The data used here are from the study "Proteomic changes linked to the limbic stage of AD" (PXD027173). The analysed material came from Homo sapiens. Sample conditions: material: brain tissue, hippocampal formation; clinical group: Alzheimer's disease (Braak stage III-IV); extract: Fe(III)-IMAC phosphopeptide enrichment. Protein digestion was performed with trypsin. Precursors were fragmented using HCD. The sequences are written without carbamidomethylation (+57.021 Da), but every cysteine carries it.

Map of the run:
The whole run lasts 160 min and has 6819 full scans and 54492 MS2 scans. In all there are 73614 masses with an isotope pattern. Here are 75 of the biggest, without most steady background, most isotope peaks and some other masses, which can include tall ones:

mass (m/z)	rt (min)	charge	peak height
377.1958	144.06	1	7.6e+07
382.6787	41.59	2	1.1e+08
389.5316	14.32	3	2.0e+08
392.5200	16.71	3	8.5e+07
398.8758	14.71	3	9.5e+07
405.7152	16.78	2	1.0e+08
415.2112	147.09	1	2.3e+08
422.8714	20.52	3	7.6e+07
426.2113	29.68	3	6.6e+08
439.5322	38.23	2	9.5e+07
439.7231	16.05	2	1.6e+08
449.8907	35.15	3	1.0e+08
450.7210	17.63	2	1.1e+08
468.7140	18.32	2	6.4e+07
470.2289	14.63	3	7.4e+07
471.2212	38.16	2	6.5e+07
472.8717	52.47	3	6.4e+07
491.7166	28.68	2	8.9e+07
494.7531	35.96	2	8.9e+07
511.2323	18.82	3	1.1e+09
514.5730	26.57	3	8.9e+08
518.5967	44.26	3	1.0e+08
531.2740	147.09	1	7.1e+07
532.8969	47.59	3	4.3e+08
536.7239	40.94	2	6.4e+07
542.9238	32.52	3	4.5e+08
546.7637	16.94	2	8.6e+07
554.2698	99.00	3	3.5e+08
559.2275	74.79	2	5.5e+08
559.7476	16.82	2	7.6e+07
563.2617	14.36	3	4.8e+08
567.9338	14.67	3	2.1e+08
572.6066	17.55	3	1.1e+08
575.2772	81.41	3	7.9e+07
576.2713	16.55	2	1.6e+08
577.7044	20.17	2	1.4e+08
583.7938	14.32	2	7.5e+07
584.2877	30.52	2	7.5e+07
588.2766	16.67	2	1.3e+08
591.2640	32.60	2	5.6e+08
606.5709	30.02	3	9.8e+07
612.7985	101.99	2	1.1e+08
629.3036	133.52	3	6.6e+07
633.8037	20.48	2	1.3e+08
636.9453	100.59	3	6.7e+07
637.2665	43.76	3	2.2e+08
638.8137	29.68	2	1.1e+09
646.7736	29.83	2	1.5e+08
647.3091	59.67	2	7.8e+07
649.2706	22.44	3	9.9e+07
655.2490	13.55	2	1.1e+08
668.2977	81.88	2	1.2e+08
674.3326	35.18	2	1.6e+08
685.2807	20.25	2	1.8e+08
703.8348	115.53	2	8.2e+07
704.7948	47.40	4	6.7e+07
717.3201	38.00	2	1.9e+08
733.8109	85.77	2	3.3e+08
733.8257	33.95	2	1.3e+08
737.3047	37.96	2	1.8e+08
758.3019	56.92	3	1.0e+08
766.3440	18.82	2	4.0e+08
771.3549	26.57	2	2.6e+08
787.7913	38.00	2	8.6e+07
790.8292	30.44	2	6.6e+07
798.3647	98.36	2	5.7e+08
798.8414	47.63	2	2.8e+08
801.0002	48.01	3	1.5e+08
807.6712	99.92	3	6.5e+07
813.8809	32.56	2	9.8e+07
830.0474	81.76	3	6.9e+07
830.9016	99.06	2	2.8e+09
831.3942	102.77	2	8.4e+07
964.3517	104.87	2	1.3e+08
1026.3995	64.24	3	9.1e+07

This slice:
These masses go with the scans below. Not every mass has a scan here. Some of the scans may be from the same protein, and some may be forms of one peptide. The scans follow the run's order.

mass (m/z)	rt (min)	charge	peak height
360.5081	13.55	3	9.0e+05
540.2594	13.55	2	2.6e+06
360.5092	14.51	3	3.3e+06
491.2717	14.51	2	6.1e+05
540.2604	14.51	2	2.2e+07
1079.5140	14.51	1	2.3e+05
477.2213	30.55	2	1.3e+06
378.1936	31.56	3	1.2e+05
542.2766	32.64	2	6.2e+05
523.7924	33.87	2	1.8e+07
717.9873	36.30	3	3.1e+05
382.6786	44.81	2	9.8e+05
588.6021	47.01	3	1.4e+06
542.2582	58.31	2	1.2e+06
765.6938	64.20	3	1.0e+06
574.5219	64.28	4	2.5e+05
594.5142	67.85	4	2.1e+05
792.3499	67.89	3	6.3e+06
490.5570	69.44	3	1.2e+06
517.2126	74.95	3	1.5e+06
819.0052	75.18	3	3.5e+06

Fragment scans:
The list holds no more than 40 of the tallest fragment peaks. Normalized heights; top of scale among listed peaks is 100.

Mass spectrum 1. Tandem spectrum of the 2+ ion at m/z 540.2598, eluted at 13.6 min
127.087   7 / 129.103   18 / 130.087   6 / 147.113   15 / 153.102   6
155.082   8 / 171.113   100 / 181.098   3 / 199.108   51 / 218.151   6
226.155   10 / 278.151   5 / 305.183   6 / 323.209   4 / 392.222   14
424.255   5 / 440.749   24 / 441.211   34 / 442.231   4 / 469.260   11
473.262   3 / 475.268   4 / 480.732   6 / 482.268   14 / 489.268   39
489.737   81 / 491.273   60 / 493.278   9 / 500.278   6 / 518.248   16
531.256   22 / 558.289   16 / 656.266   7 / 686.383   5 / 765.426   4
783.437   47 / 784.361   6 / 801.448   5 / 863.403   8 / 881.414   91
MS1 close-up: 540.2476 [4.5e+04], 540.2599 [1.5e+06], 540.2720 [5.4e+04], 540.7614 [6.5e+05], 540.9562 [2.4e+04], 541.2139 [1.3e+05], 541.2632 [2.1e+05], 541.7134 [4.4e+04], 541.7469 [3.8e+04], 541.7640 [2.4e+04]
Possible sequences: {"TPPKS(ph)PSSAK": "95%"}
Explained peaks:
127.087   7 = ? / 129.103   18 = y1-H2O / 130.087   6 = y1-NH3 / 147.113   15 = y1 / 153.102   6 = ?
155.082   8 = ? / 171.113   100 = a2 / 181.098   3 = b2-H2O / 199.108   51 = b2 / 218.151   6 = y2
226.155   10 = internal-PK / 278.151   5 = b3-H2O / 305.183   6 = y3 / 323.209   4 = internal-PPK / 392.222   14 = y8-H3PO4(2+)
424.255   5 = b4 / 440.749   24 = y9-H3PO4(2+) / 441.211   34 = y8(2+) / 442.231   4 = ? / 469.260   11 = ?
473.262   3 = ? / 475.268   4 = ? / 480.732   6 = y9-H2O(2+) / 482.268   14 = ? / 489.268   39 = y5
489.737   81 = y9(2+) / 491.273   60 = prec-H3PO4(2+) / 493.278   9 = b5-H3PO4 / 500.278   6 = ? / 518.248   16 = ?
531.256   22 = prec-H2O(2+) / 558.289   16 = y6-H3PO4 / 656.266   7 = y6 / 686.383   5 = y7-H3PO4 / 765.426   4 = ?
783.437   47 = y8-H3PO4 / 784.361   6 = y7 / 801.448   5 = ? / 863.403   8 = y8-H2O / 881.414   91 = y8

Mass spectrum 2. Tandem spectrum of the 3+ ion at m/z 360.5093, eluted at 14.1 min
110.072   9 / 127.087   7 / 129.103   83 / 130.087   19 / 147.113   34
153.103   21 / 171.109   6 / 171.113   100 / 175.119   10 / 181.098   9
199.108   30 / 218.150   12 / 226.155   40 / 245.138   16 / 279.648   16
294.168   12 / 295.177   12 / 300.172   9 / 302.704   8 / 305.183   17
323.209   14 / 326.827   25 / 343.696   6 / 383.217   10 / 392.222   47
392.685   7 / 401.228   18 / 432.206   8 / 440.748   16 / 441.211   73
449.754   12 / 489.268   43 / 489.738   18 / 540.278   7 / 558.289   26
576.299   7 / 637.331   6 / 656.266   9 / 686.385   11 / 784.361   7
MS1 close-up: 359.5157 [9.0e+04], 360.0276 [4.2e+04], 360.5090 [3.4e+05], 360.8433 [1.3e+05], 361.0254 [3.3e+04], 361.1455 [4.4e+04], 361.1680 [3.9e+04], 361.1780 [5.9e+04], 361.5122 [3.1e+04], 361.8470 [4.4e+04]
Same neutral mass as scan 1, at another charge. Shared peaks include that scan's y1, y2, y3, y5, y6, y7, y8(2+) and y9(2+).
Possible sequences: {"TPPKS(ph)PSSAK": "98%"}
Explained peaks:
110.072   9 = ? / 127.087   7 = ? / 129.103   83 = y1-H2O / 130.087   19 = y1-NH3 / 147.113   34 = y1
153.103   21 = ? / 171.109   6 = ? / 171.113   100 = a2 / 175.119   10 = ? / 181.098   9 = b2-H2O
199.108   30 = b2 / 218.150   12 = y2 / 226.155   40 = internal-PK / 245.138   16 = y5(2+) / 279.648   16 = y6-H3PO4(2+)
294.168   12 = ? / 295.177   12 = ? / 300.172   9 = ? / 302.704   8 = ? / 305.183   17 = y3
323.209   14 = internal-PPK / 326.827   25 = y9(3+) / 343.696   6 = y7-H3PO4(2+) / 383.217   10 = ? / 392.222   47 = y8-H3PO4(2+)
392.685   7 = y7(2+) / 401.228   18 = ? / 432.206   8 = y8-H2O(2+) / 440.748   16 = y9-H3PO4(2+) / 441.211   73 = y8(2+)
449.754   12 = ? / 489.268   43 = y5 / 489.738   18 = y9(2+) / 540.278   7 = ? / 558.289   26 = y6-H3PO4
576.299   7 = ? / 637.331   6 = ? / 656.266   9 = y6 / 686.385   11 = y7-H3PO4 / 784.361   7 = y7

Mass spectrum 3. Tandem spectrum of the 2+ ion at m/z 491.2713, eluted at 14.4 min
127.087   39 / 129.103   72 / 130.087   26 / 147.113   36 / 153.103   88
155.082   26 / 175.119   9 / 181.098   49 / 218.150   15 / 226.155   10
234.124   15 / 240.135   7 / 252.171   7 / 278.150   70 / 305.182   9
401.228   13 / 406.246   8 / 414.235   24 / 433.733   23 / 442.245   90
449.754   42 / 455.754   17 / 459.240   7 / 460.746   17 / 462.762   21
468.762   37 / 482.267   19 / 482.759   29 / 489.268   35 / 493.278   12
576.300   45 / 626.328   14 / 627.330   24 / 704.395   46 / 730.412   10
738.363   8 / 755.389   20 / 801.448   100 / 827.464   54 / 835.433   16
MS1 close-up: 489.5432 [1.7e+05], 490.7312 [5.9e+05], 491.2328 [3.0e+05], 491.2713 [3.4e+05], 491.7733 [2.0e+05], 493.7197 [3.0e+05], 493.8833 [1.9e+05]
Against scan 1, this peptide measures about 97.98 Da lighter. Recurring here: that scan's y1, y2, y3 and y5.
Possible sequences: {"T(-h2o)PPKSPSSAK": "90%"}
Explained peaks:
127.087   39 = ? / 129.103   72 = y1-H2O / 130.087   26 = y1-NH3 / 147.113   36 = y1 / 153.103   88 = a2
155.082   26 = ? / 175.119   9 = ? / 181.098   49 = b2 / 218.150   15 = y2 / 226.155   10 = internal-PK
234.124   15 = ? / 240.135   7 = ? / 252.171   7 = ? / 278.150   70 = b3 / 305.182   9 = y3
401.228   13 = y8(2+) / 406.246   8 = b4 / 414.235   24 = ? / 433.733   23 = ? / 442.245   90 = ?
449.754   42 = y9(2+) / 455.754   17 = ? / 459.240   7 = ? / 460.746   17 = ? / 462.762   21 = ?
468.762   37 = ? / 482.267   19 = prec-H2O(2+) / 482.759   29 = prec-NH3(2+) / 489.268   35 = y5 / 493.278   12 = b5
576.300   45 = y6 / 626.328   14 = ? / 627.330   24 = ? / 704.395   46 = y7 / 730.412   10 = ?
738.363   8 = ? / 755.389   20 = ? / 801.448   100 = y8 / 827.464   54 = ? / 835.433   16 = b9

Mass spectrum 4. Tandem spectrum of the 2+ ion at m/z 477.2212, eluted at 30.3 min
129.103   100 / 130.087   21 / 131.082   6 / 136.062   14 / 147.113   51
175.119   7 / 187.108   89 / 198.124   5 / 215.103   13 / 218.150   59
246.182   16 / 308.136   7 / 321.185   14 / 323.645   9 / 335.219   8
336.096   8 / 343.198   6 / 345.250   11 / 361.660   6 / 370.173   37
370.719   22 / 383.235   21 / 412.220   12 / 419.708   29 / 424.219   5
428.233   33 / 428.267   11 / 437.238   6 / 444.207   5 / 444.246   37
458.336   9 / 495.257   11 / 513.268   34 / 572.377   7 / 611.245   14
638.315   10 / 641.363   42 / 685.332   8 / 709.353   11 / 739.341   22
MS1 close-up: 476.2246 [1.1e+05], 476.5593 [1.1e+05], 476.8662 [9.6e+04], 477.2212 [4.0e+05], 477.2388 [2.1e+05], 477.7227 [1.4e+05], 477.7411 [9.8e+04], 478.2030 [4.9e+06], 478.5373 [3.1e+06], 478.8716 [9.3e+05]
Possible sequences: {"TQLS(ph)PEAK": "98%"}
Explained peaks:
129.103   100 = y1-H2O / 130.087   21 = y1-NH3 / 131.082   6 = ? / 136.062   14 = ? / 147.113   51 = y1
175.119   7 = ? / 187.108   89 = ? / 198.124   5 = ? / 215.103   13 = ? / 218.150   59 = y2
246.182   16 = ? / 308.136   7 = ? / 321.185   14 = ? / 323.645   9 = ? / 335.219   8 = ?
336.096   8 = ? / 343.198   6 = b3 / 345.250   11 = ? / 361.660   6 = ? / 370.173   37 = ?
370.719   22 = ? / 383.235   21 = ? / 412.220   12 = b4-H3PO4 / 419.708   29 = ? / 424.219   5 = ?
428.233   33 = prec-H3PO4(2+) / 428.267   11 = ? / 437.238   6 = ? / 444.207   5 = ? / 444.246   37 = y4
458.336   9 = ? / 495.257   11 = ? / 513.268   34 = y5-H3PO4 / 572.377   7 = ? / 611.245   14 = y5
638.315   10 = b6-H3PO4 / 641.363   42 = ? / 685.332   8 = ? / 709.353   11 = b7-H3PO4 / 739.341   22 = ?

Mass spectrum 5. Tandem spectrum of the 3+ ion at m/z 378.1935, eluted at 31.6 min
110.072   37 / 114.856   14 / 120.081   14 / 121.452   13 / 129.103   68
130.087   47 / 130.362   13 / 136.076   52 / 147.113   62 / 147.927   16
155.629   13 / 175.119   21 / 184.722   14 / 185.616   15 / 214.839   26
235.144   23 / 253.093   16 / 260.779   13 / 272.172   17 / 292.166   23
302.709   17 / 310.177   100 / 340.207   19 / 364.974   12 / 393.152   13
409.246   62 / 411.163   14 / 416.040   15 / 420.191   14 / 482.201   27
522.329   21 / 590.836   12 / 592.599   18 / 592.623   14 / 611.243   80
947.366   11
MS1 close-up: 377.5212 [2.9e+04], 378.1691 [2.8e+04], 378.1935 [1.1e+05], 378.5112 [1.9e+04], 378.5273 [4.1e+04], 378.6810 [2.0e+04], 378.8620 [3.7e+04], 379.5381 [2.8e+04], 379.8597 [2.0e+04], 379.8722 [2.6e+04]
Possible sequences: {"TDHGAEIVYK": "99%"}
Explained peaks:
110.072   37 = immonium H / 114.856   14 = ? / 120.081   14 = ? / 121.452   13 = ? / 129.103   68 = y1-H2O
130.087   47 = y1-NH3 / 130.362   13 = ? / 136.076   52 = immonium Y / 147.113   62 = y1 / 147.927   16 = ?
155.629   13 = ? / 175.119   21 = ? / 184.722   14 = ? / 185.616   15 = ? / 214.839   26 = ?
235.144   23 = ? / 253.093   16 = internal-DH / 260.779   13 = ? / 272.172   17 = ? / 292.166   23 = y2-H2O
302.709   17 = ? / 310.177   100 = y2 / 340.207   19 = ? / 364.974   12 = ? / 393.152   13 = b4-H2O
409.246   62 = y3 / 411.163   14 = b4 / 416.040   15 = ? / 420.191   14 = ? / 482.201   27 = b5
522.329   21 = y4 / 590.836   12 = ? / 592.599   18 = ? / 592.623   14 = ? / 611.243   80 = b6
947.366   11 = ?

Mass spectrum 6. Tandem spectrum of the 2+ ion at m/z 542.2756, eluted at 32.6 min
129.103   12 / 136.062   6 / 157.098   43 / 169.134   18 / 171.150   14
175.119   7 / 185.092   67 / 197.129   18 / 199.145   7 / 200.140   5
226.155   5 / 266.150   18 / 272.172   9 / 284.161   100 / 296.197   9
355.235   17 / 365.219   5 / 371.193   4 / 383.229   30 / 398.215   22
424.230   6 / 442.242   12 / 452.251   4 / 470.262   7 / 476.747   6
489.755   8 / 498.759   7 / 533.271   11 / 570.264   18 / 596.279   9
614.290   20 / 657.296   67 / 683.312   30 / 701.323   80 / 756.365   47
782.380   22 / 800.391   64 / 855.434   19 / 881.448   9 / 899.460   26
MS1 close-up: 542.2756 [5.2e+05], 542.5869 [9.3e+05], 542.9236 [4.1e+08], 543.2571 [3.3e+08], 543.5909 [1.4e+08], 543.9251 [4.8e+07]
Possible sequences: {"SPVVSGDTS(-h2o)PR": "55%", "SPVVSGDT(-h2o)SPR": "35%"}
Too few site-determining ions to place the modification firmly.
Explained peaks (first sequence):
129.103   12 = ? / 136.062   6 = ? / 157.098   43 = a2 / 169.134   18 = internal-PV-CO / 171.150   14 = internal-VV-CO
175.119   7 = y1 / 185.092   67 = b2 / 197.129   18 = internal-PV / 199.145   7 = internal-VV / 200.140   5 = ?
226.155   5 = ? / 266.150   18 = b3-H2O / 272.172   9 = y2 / 284.161   100 = b3 / 296.197   9 = internal-PVV
355.235   17 = a4 / 365.219   5 = b4-H2O / 371.193   4 = ? / 383.229   30 = b4 / 398.215   22 = ?
424.230   6 = y4-H2O / 442.242   12 = y4 / 452.251   4 = b5-H2O / 470.262   7 = b5 / 476.747   6 = ?
489.755   8 = y10-H2O(2+) / 498.759   7 = y10(2+) / 533.271   11 = prec-H2O(2+) / 570.264   18 = ? / 596.279   9 = y6-H2O
614.290   20 = y6 / 657.296   67 = ? / 683.312   30 = y7-H2O / 701.323   80 = y7 / 756.365   47 = ?
782.380   22 = y8-H2O / 800.391   64 = y8 / 855.434   19 = ? / 881.448   9 = y9-H2O / 899.460   26 = y9

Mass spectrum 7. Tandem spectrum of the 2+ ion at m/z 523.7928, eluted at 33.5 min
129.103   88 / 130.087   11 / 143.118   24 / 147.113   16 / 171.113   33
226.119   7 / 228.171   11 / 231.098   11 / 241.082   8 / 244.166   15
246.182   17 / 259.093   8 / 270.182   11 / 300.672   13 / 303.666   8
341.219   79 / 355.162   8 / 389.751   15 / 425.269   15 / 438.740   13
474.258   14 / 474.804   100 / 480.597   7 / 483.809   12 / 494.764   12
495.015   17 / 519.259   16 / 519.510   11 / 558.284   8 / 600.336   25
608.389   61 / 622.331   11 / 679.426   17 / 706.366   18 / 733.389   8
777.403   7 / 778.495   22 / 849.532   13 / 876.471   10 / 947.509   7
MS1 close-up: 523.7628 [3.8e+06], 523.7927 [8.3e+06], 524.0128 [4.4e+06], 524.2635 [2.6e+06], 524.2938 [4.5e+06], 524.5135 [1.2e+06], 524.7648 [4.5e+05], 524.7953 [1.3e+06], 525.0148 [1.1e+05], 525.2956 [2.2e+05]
Possible sequences: {"VAVVRT(ph)PPK": "99%"}
Explained peaks:
129.103   88 = y1-H2O / 130.087   11 = y1-NH3 / 143.118   24 = a2 / 147.113   16 = y1 / 171.113   33 = b2
226.119   7 = ? / 228.171   11 = ? / 231.098   11 = ? / 241.082   8 = ? / 244.166   15 = y2
246.182   17 = ? / 259.093   8 = ? / 270.182   11 = b3 / 300.672   13 = ? / 303.666   8 = ?
341.219   79 = y3 / 355.162   8 = ? / 389.751   15 = y7-H3PO4(2+) / 425.269   15 = y8-H3PO4(2+) / 438.740   13 = y7(2+)
474.258   14 = y8(2+) / 474.804   100 = prec-H3PO4(2+) / 480.597   7 = ? / 483.809   12 = ? / 494.764   12 = ?
495.015   17 = ? / 519.259   16 = ? / 519.510   11 = ? / 558.284   8 = ? / 600.336   25 = ?
608.389   61 = b6-H3PO4 / 622.331   11 = ? / 679.426   17 = y6-H3PO4 / 706.366   18 = b6 / 733.389   8 = ?
777.403   7 = y6 / 778.495   22 = y7-H3PO4 / 849.532   13 = y8-H3PO4 / 876.471   10 = y7 / 947.509   7 = y8

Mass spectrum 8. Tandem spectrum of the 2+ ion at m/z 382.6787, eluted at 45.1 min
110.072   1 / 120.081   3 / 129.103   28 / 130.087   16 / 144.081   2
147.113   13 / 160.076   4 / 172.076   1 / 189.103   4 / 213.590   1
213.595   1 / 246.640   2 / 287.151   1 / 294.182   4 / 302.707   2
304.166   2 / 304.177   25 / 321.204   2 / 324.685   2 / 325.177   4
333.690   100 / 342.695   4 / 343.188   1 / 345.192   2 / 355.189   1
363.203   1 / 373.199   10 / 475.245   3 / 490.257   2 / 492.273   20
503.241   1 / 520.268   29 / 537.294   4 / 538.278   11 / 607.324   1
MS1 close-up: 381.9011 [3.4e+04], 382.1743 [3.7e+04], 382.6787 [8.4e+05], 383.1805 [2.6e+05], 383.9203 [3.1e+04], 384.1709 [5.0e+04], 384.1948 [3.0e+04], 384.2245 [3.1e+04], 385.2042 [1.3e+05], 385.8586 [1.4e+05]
Possible sequences: none found

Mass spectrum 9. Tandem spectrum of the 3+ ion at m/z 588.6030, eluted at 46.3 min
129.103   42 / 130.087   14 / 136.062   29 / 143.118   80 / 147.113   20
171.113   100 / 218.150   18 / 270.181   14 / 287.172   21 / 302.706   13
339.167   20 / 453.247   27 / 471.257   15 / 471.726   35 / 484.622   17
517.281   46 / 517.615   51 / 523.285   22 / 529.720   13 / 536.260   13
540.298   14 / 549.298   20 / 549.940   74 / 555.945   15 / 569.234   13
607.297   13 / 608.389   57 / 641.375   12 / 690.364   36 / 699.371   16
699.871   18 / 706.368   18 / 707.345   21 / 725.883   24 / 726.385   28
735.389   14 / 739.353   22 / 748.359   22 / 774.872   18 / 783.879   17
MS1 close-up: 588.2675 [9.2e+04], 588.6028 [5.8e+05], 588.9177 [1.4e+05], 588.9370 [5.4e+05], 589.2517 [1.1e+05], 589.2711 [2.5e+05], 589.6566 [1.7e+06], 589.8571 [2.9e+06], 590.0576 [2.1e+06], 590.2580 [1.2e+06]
Against scan 7, this peptide measures about 717.22 Da heavier. Recurring here: scan 7's b2, b3, b6 and y1.
Possible sequences: {"VAVVRT(ph)PPKS(ph)PSS(ph)AK": "85%", "VAVVRT(ph)PPKS(ph)PS(ph)SAK": "10%"}
Too few site-determining ions to place the modification firmly.
Explained peaks (first sequence):
129.103   42 = y1-H2O / 130.087   14 = y1-NH3 / 136.062   29 = ? / 143.118   80 = a2 / 147.113   20 = y1
171.113   100 = b2 / 218.150   18 = y2 / 270.181   14 = b3 / 287.172   21 = y3-H3PO4 / 302.706   13 = ?
339.167   20 = ? / 453.247   27 = ? / 471.257   15 = y5-H3PO4 / 471.726   35 = ? / 484.622   17 = ?
517.281   46 = ? / 517.615   51 = ? / 523.285   22 = ? / 529.720   13 = y9(2+) / 536.260   13 = internal-VVRT(ph)
540.298   14 = ? / 549.298   20 = b10-H3PO4(2+) / 549.940   74 = ? / 555.945   15 = prec-H3PO4(3+) / 569.234   13 = y5
607.297   13 = ? / 608.389   57 = b6-H3PO4 / 641.375   12 = ? / 690.364   36 = ? / 699.371   16 = ?
699.871   18 = ? / 706.368   18 = b6 / 707.345   21 = ? / 725.883   24 = ? / 726.385   28 = ?
735.389   14 = ? / 739.353   22 = ? / 748.359   22 = y13-H3PO4(2+) / 774.872   18 = ? / 783.879   17 = y14-H3PO4(2+)

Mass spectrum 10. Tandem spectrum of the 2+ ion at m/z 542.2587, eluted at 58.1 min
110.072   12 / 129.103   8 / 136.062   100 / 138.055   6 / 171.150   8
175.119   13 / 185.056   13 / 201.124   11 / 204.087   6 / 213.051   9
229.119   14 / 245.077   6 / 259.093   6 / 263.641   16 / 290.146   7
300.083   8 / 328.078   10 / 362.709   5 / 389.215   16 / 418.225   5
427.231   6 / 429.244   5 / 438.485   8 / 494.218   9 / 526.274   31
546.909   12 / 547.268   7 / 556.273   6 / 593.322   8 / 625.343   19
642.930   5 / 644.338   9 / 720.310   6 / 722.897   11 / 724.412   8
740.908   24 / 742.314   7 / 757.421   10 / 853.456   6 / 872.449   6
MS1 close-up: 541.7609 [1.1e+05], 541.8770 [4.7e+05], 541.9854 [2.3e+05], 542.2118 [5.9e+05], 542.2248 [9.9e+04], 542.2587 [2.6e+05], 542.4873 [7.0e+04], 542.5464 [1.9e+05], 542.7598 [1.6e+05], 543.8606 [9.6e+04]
Possible sequences: {"LDLSNVQS(ph)K": "75%", "LDLS(ph)NVQSK": "10%"}
Too few site-determining ions to place the modification firmly.
Explained peaks (first sequence):
110.072   12 = ? / 129.103   8 = y1-H2O / 136.062   100 = ? / 138.055   6 = ? / 171.150   8 = ?
175.119   13 = ? / 185.056   13 = ? / 201.124   11 = a2 / 204.087   6 = ? / 213.051   9 = ?
229.119   14 = b2 / 245.077   6 = ? / 259.093   6 = ? / 263.641   16 = ? / 290.146   7 = ?
300.083   8 = ? / 328.078   10 = ? / 362.709   5 = ? / 389.215   16 = ? / 418.225   5 = ?
427.231   6 = ? / 429.244   5 = ? / 438.485   8 = ? / 494.218   9 = ? / 526.274   31 = ?
546.909   12 = ? / 547.268   7 = ? / 556.273   6 = ? / 593.322   8 = ? / 625.343   19 = ?
642.930   5 = ? / 644.338   9 = y6-H3PO4 / 720.310   6 = ? / 722.897   11 = ? / 724.412   8 = ?
740.908   24 = ? / 742.314   7 = y6 / 757.421   10 = y7-H3PO4 / 853.456   6 = ? / 872.449   6 = y8-H3PO4

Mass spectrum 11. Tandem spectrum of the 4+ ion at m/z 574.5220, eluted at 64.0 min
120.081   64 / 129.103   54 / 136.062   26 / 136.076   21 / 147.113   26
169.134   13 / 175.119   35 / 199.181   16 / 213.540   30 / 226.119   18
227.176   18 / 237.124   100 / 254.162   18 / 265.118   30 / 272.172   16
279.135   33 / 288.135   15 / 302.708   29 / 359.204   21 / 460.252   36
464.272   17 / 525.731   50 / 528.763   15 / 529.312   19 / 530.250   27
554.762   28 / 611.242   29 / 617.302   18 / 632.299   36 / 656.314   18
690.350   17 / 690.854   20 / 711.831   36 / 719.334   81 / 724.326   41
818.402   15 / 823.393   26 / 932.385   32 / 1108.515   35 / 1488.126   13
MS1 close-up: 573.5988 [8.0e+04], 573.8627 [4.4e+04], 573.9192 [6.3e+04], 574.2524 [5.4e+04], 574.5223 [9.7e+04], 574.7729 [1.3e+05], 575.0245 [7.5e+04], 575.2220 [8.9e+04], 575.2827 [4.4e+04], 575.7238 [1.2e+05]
Possible sequences: {"TDHGAEIVYKS(ph)PVVSGDTSPR": "98%"}
Explained peaks:
120.081   64 = ? / 129.103   54 = ? / 136.062   26 = ? / 136.076   21 = immonium Y / 147.113   26 = ?
169.134   13 = ? / 175.119   35 = y1 / 199.181   16 = ? / 213.540   30 = ? / 226.119   18 = ?
227.176   18 = ? / 237.124   100 = ? / 254.162   18 = y2-H2O / 265.118   30 = ? / 272.172   16 = y2
279.135   33 = y5-H2O(2+) / 288.135   15 = ? / 302.708   29 = ? / 359.204   21 = y3 / 460.252   36 = y4
464.272   17 = ? / 525.731   50 = ? / 528.763   15 = ? / 529.312   19 = ? / 530.250   27 = ?
554.762   28 = ? / 611.242   29 = b6 / 617.302   18 = ? / 632.299   36 = y6 / 656.314   18 = ?
690.350   17 = b13-H3PO4(2+) / 690.854   20 = b13-H3PO4(2+) iso1 / 711.831   36 = ? / 719.334   81 = y7 / 724.326   41 = b7
818.402   15 = y8 / 823.393   26 = b8 / 932.385   32 = ? / 1108.515   35 = ? / 1488.126   13 = ?

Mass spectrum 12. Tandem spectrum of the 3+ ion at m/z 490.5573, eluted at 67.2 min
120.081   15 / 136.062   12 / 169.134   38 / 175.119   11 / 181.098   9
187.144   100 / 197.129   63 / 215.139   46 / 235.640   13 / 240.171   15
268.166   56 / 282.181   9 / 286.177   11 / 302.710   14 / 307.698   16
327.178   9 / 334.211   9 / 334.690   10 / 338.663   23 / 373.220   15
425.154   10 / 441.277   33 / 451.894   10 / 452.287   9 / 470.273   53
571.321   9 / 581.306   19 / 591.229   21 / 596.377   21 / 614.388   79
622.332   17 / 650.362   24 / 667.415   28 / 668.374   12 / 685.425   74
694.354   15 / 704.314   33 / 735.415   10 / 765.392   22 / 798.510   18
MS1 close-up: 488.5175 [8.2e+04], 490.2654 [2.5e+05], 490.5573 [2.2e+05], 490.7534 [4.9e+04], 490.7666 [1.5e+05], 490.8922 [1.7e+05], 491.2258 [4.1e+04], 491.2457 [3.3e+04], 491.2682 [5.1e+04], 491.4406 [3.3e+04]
Possible sequences: {"S(ph)RTPS(ph)LPTPPTR": "50%", "SRT(ph)PS(ph)LPTPPTR": "45%"}
Too few site-determining ions to place the modification firmly.
Explained peaks (first sequence):
120.081   15 = ? / 136.062   12 = ? / 169.134   38 = ? / 175.119   11 = y1 / 181.098   9 = ?
187.144   100 = ? / 197.129   63 = ? / 215.139   46 = ? / 235.640   13 = y4(2+) / 240.171   15 = ?
268.166   56 = ? / 282.181   9 = ? / 286.177   11 = ? / 302.710   14 = ? / 307.698   16 = ?
327.178   9 = b3-H3PO4 / 334.211   9 = ? / 334.690   10 = y6(2+) / 338.663   23 = ? / 373.220   15 = y3
425.154   10 = b3 / 441.277   33 = ? / 451.894   10 = ? / 452.287   9 = ? / 470.273   53 = y4
571.321   9 = y5 / 581.306   19 = ? / 591.229   21 = b5-H3PO4 / 596.377   21 = ? / 614.388   79 = ?
622.332   17 = ? / 650.362   24 = y6-H2O / 667.415   28 = ? / 668.374   12 = y6 / 685.425   74 = ?
694.354   15 = ? / 704.314   33 = b6-H3PO4 / 735.415   10 = ? / 765.392   22 = ? / 798.510   18 = ?

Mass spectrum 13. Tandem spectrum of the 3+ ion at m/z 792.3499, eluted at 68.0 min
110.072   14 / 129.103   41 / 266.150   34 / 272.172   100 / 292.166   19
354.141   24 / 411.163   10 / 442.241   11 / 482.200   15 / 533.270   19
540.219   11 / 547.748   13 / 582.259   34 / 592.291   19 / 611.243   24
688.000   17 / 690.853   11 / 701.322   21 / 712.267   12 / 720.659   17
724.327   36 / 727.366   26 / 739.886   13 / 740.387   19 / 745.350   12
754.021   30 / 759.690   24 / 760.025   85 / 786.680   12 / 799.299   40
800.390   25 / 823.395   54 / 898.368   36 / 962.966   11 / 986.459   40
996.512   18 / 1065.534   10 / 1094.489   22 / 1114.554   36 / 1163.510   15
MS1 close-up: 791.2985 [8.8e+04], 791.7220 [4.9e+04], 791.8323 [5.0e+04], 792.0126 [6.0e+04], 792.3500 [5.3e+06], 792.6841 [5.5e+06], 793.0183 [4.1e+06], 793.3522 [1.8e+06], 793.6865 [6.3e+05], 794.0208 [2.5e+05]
Against scan 11, this peptide measures about 79.97 Da heavier. The peaks in common include that scan's b6, b7, b8 and y2. Shifted by that mass: that scan's y4 to 540.219, y6 to 712.267, y7 to 799.299, y8 to 898.368.
Possible sequences: {"TDHGAEIVYKS(ph)PVVSGDTS(ph)PR": "95%", "TDHGAEIVYKS(ph)PVVSGDT(ph)SPR": "5%"}
Too few site-determining ions to place the modification firmly.
Explained peaks (first sequence):
110.072   14 = immonium H / 129.103   41 = ? / 266.150   34 = ? / 272.172   100 = y2 / 292.166   19 = internal-YK
354.141   24 = b3 / 411.163   10 = b4 / 442.241   11 = y4-H3PO4 / 482.200   15 = b5 / 533.270   19 = ?
540.219   11 = y4 / 547.748   13 = y10(2+) / 582.259   34 = y11-H3PO4(2+) / 592.291   19 = b11-H3PO4(2+) / 611.243   24 = b6
688.000   17 = ? / 690.853   11 = ? / 701.322   21 = y7-H3PO4 / 712.267   12 = y6 / 720.659   17 = ?
724.327   36 = b7 / 727.366   26 = ? / 739.886   13 = b14-H3PO4(2+) / 740.387   19 = b14-H3PO4(2+) iso1 / 745.350   12 = ?
754.021   30 = ? / 759.690   24 = prec-H3PO4(3+) / 760.025   85 = ? / 786.680   12 = prec-NH3(3+) / 799.299   40 = y7
800.390   25 = y8-H3PO4 / 823.395   54 = b8 / 898.368   36 = y8 / 962.966   11 = ? / 986.459   40 = b9
996.512   18 = y10-H3PO4 / 1065.534   10 = ? / 1094.489   22 = y10 / 1114.554   36 = b10 / 1163.510   15 = y11-H3PO4

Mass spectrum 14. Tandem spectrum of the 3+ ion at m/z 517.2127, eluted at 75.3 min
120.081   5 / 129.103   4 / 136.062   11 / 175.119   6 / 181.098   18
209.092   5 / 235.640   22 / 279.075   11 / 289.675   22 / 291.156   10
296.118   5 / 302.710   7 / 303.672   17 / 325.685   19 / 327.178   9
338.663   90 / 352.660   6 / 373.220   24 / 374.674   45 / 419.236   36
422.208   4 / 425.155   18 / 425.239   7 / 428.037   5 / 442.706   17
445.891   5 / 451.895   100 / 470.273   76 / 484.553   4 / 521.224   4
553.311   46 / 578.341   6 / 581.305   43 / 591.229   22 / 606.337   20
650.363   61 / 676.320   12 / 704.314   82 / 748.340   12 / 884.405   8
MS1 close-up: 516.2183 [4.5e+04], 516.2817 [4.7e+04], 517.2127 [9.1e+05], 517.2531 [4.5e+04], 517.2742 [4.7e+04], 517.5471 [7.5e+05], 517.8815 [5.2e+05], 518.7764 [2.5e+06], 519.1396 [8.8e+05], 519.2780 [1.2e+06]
Possible sequences: {"S(ph)RTPS(ph)LPT(ph)PPTR": "55%", "SRT(ph)PS(ph)LPT(ph)PPTR": "40%"}
Too few site-determining ions to place the modification firmly.
Explained peaks (first sequence):
120.081   5 = ? / 129.103   4 = ? / 136.062   11 = ? / 175.119   6 = y1 / 181.098   18 = ?
209.092   5 = ? / 235.640   22 = y4(2+) / 279.075   11 = internal-PT(ph) / 289.675   22 = ? / 291.156   10 = ?
296.118   5 = b5-H3PO4(2+) / 302.710   7 = ? / 303.672   17 = ? / 325.685   19 = y6-H3PO4(2+) / 327.178   9 = b3-H3PO4
338.663   90 = ? / 352.660   6 = b6-H3PO4(2+) / 373.220   24 = y3 / 374.674   45 = y6(2+) / 419.236   36 = ?
422.208   4 = y7-H2O(2+) / 425.155   18 = b3 / 425.239   7 = ? / 428.037   5 = ? / 442.706   17 = ?
445.891   5 = ? / 451.895   100 = ? / 470.273   76 = y4 / 484.553   4 = prec-H3PO4(3+) / 521.224   4 = ?
553.311   46 = y5-H3PO4 / 578.341   6 = ? / 581.305   43 = ? / 591.229   22 = b5-H3PO4 / 606.337   20 = ?
650.363   61 = y6-H3PO4 / 676.320   12 = ? / 704.314   82 = b6-H3PO4 / 748.340   12 = y6 / 884.405   8 = ?

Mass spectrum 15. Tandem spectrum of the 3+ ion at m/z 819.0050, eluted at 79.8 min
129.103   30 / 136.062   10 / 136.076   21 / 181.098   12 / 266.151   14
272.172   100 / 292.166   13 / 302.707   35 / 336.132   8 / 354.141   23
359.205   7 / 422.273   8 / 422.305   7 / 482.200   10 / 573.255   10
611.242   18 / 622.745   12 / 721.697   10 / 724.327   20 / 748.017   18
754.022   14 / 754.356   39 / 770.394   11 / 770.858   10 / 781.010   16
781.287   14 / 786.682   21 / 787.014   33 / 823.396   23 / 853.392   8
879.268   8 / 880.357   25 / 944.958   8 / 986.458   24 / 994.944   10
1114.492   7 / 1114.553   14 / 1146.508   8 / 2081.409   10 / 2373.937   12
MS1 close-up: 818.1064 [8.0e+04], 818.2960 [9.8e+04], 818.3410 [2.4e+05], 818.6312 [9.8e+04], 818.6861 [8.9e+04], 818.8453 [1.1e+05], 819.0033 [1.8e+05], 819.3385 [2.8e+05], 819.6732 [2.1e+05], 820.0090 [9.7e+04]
Possible sequences: {"TDHGAEIVYKS(ph)PVVS(ph)GDTS(ph)PR": "45%", "TDHGAEIVYKS(ph)PVVS(ph)GDT(ph)SPR": "30%", "TDHGAEIVYKS(ph)PVVSGDT(ph)S(ph)PR": "25%"}
Too few site-determining ions to place the modification firmly.
Explained peaks (first sequence):
129.103   30 = ? / 136.062   10 = ? / 136.076   21 = immonium Y / 181.098   12 = ? / 266.151   14 = ?
272.172   100 = y2 / 292.166   13 = internal-YK / 302.707   35 = ? / 336.132   8 = b3-H2O / 354.141   23 = b3
359.205   7 = ? / 422.273   8 = ? / 422.305   7 = ? / 482.200   10 = b5 / 573.255   10 = ?
611.242   18 = b6 / 622.745   12 = ? / 721.697   10 = ? / 724.327   20 = b7 / 748.017   18 = ?
754.022   14 = ? / 754.356   39 = ? / 770.394   11 = ? / 770.858   10 = ? / 781.010   16 = ?
781.287   14 = y7-H3PO4 / 786.682   21 = ? / 787.014   33 = ? / 823.396   23 = b8 / 853.392   8 = ?
879.268   8 = y7 / 880.357   25 = y8-H3PO4 / 944.958   8 = ? / 986.458   24 = b9 / 994.944   10 = ?
1114.492   7 = ? / 1114.553   14 = b10 / 1146.508   8 = ? / 2081.409   10 = ? / 2373.937   12 = ?

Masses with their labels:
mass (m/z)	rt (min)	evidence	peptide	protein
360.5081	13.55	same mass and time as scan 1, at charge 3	TPPKS(ph)PSSAK	MAPT
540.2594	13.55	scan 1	TPPKS(ph)PSSAK	MAPT
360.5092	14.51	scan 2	TPPKS(ph)PSSAK	MAPT
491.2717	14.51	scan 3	T(-h2o)PPKSPSSAK	MAPT
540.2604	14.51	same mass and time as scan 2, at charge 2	TPPKS(ph)PSSAK	MAPT
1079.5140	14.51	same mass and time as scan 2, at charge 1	TPPKS(ph)PSSAK	MAPT
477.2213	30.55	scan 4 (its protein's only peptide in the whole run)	TQLS(ph)PEAK	BNC1 (rests on one peptide)
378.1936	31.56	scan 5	TDHGAEIVYK	MAPT
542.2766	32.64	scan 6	SPVVSGDTS(-h2o)PR (site uncertain)	MAPT
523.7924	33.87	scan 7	VAVVRT(ph)PPK	MAPT
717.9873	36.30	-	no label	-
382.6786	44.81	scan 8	no label	-
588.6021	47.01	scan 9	VAVVRT(ph)PPKS(ph)PSS(ph)AK (site uncertain)	MAPT
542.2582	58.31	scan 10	LDLSNVQS(ph)K (site uncertain)	MAPT
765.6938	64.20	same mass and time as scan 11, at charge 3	TDHGAEIVYKS(ph)PVVSGDTSPR	MAPT
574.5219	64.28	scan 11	TDHGAEIVYKS(ph)PVVSGDTSPR	MAPT
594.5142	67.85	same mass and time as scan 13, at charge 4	TDHGAEIVYKS(ph)PVVSGDTS(ph)PR (site uncertain)	MAPT
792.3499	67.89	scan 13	TDHGAEIVYKS(ph)PVVSGDTS(ph)PR (site uncertain)	MAPT
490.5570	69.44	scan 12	S(ph)RTPS(ph)LPTPPTR (site uncertain)	MAPT
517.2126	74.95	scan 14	S(ph)RTPS(ph)LPT(ph)PPTR (site uncertain)	MAPT
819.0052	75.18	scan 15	TDHGAEIVYKS(ph)PVVS(ph)GDTS(ph)PR (site uncertain)	MAPT

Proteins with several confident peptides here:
- Scans 1, 2, 3, 5, 6, 7, 9, 10, 11, 12, 13, 14 and 15: 8 peptides of Microtubule-associated protein tau (MAPT, P10636). These scans cover residues 527-538, 543-557, 599-607 and 703-723 of its 758 residues.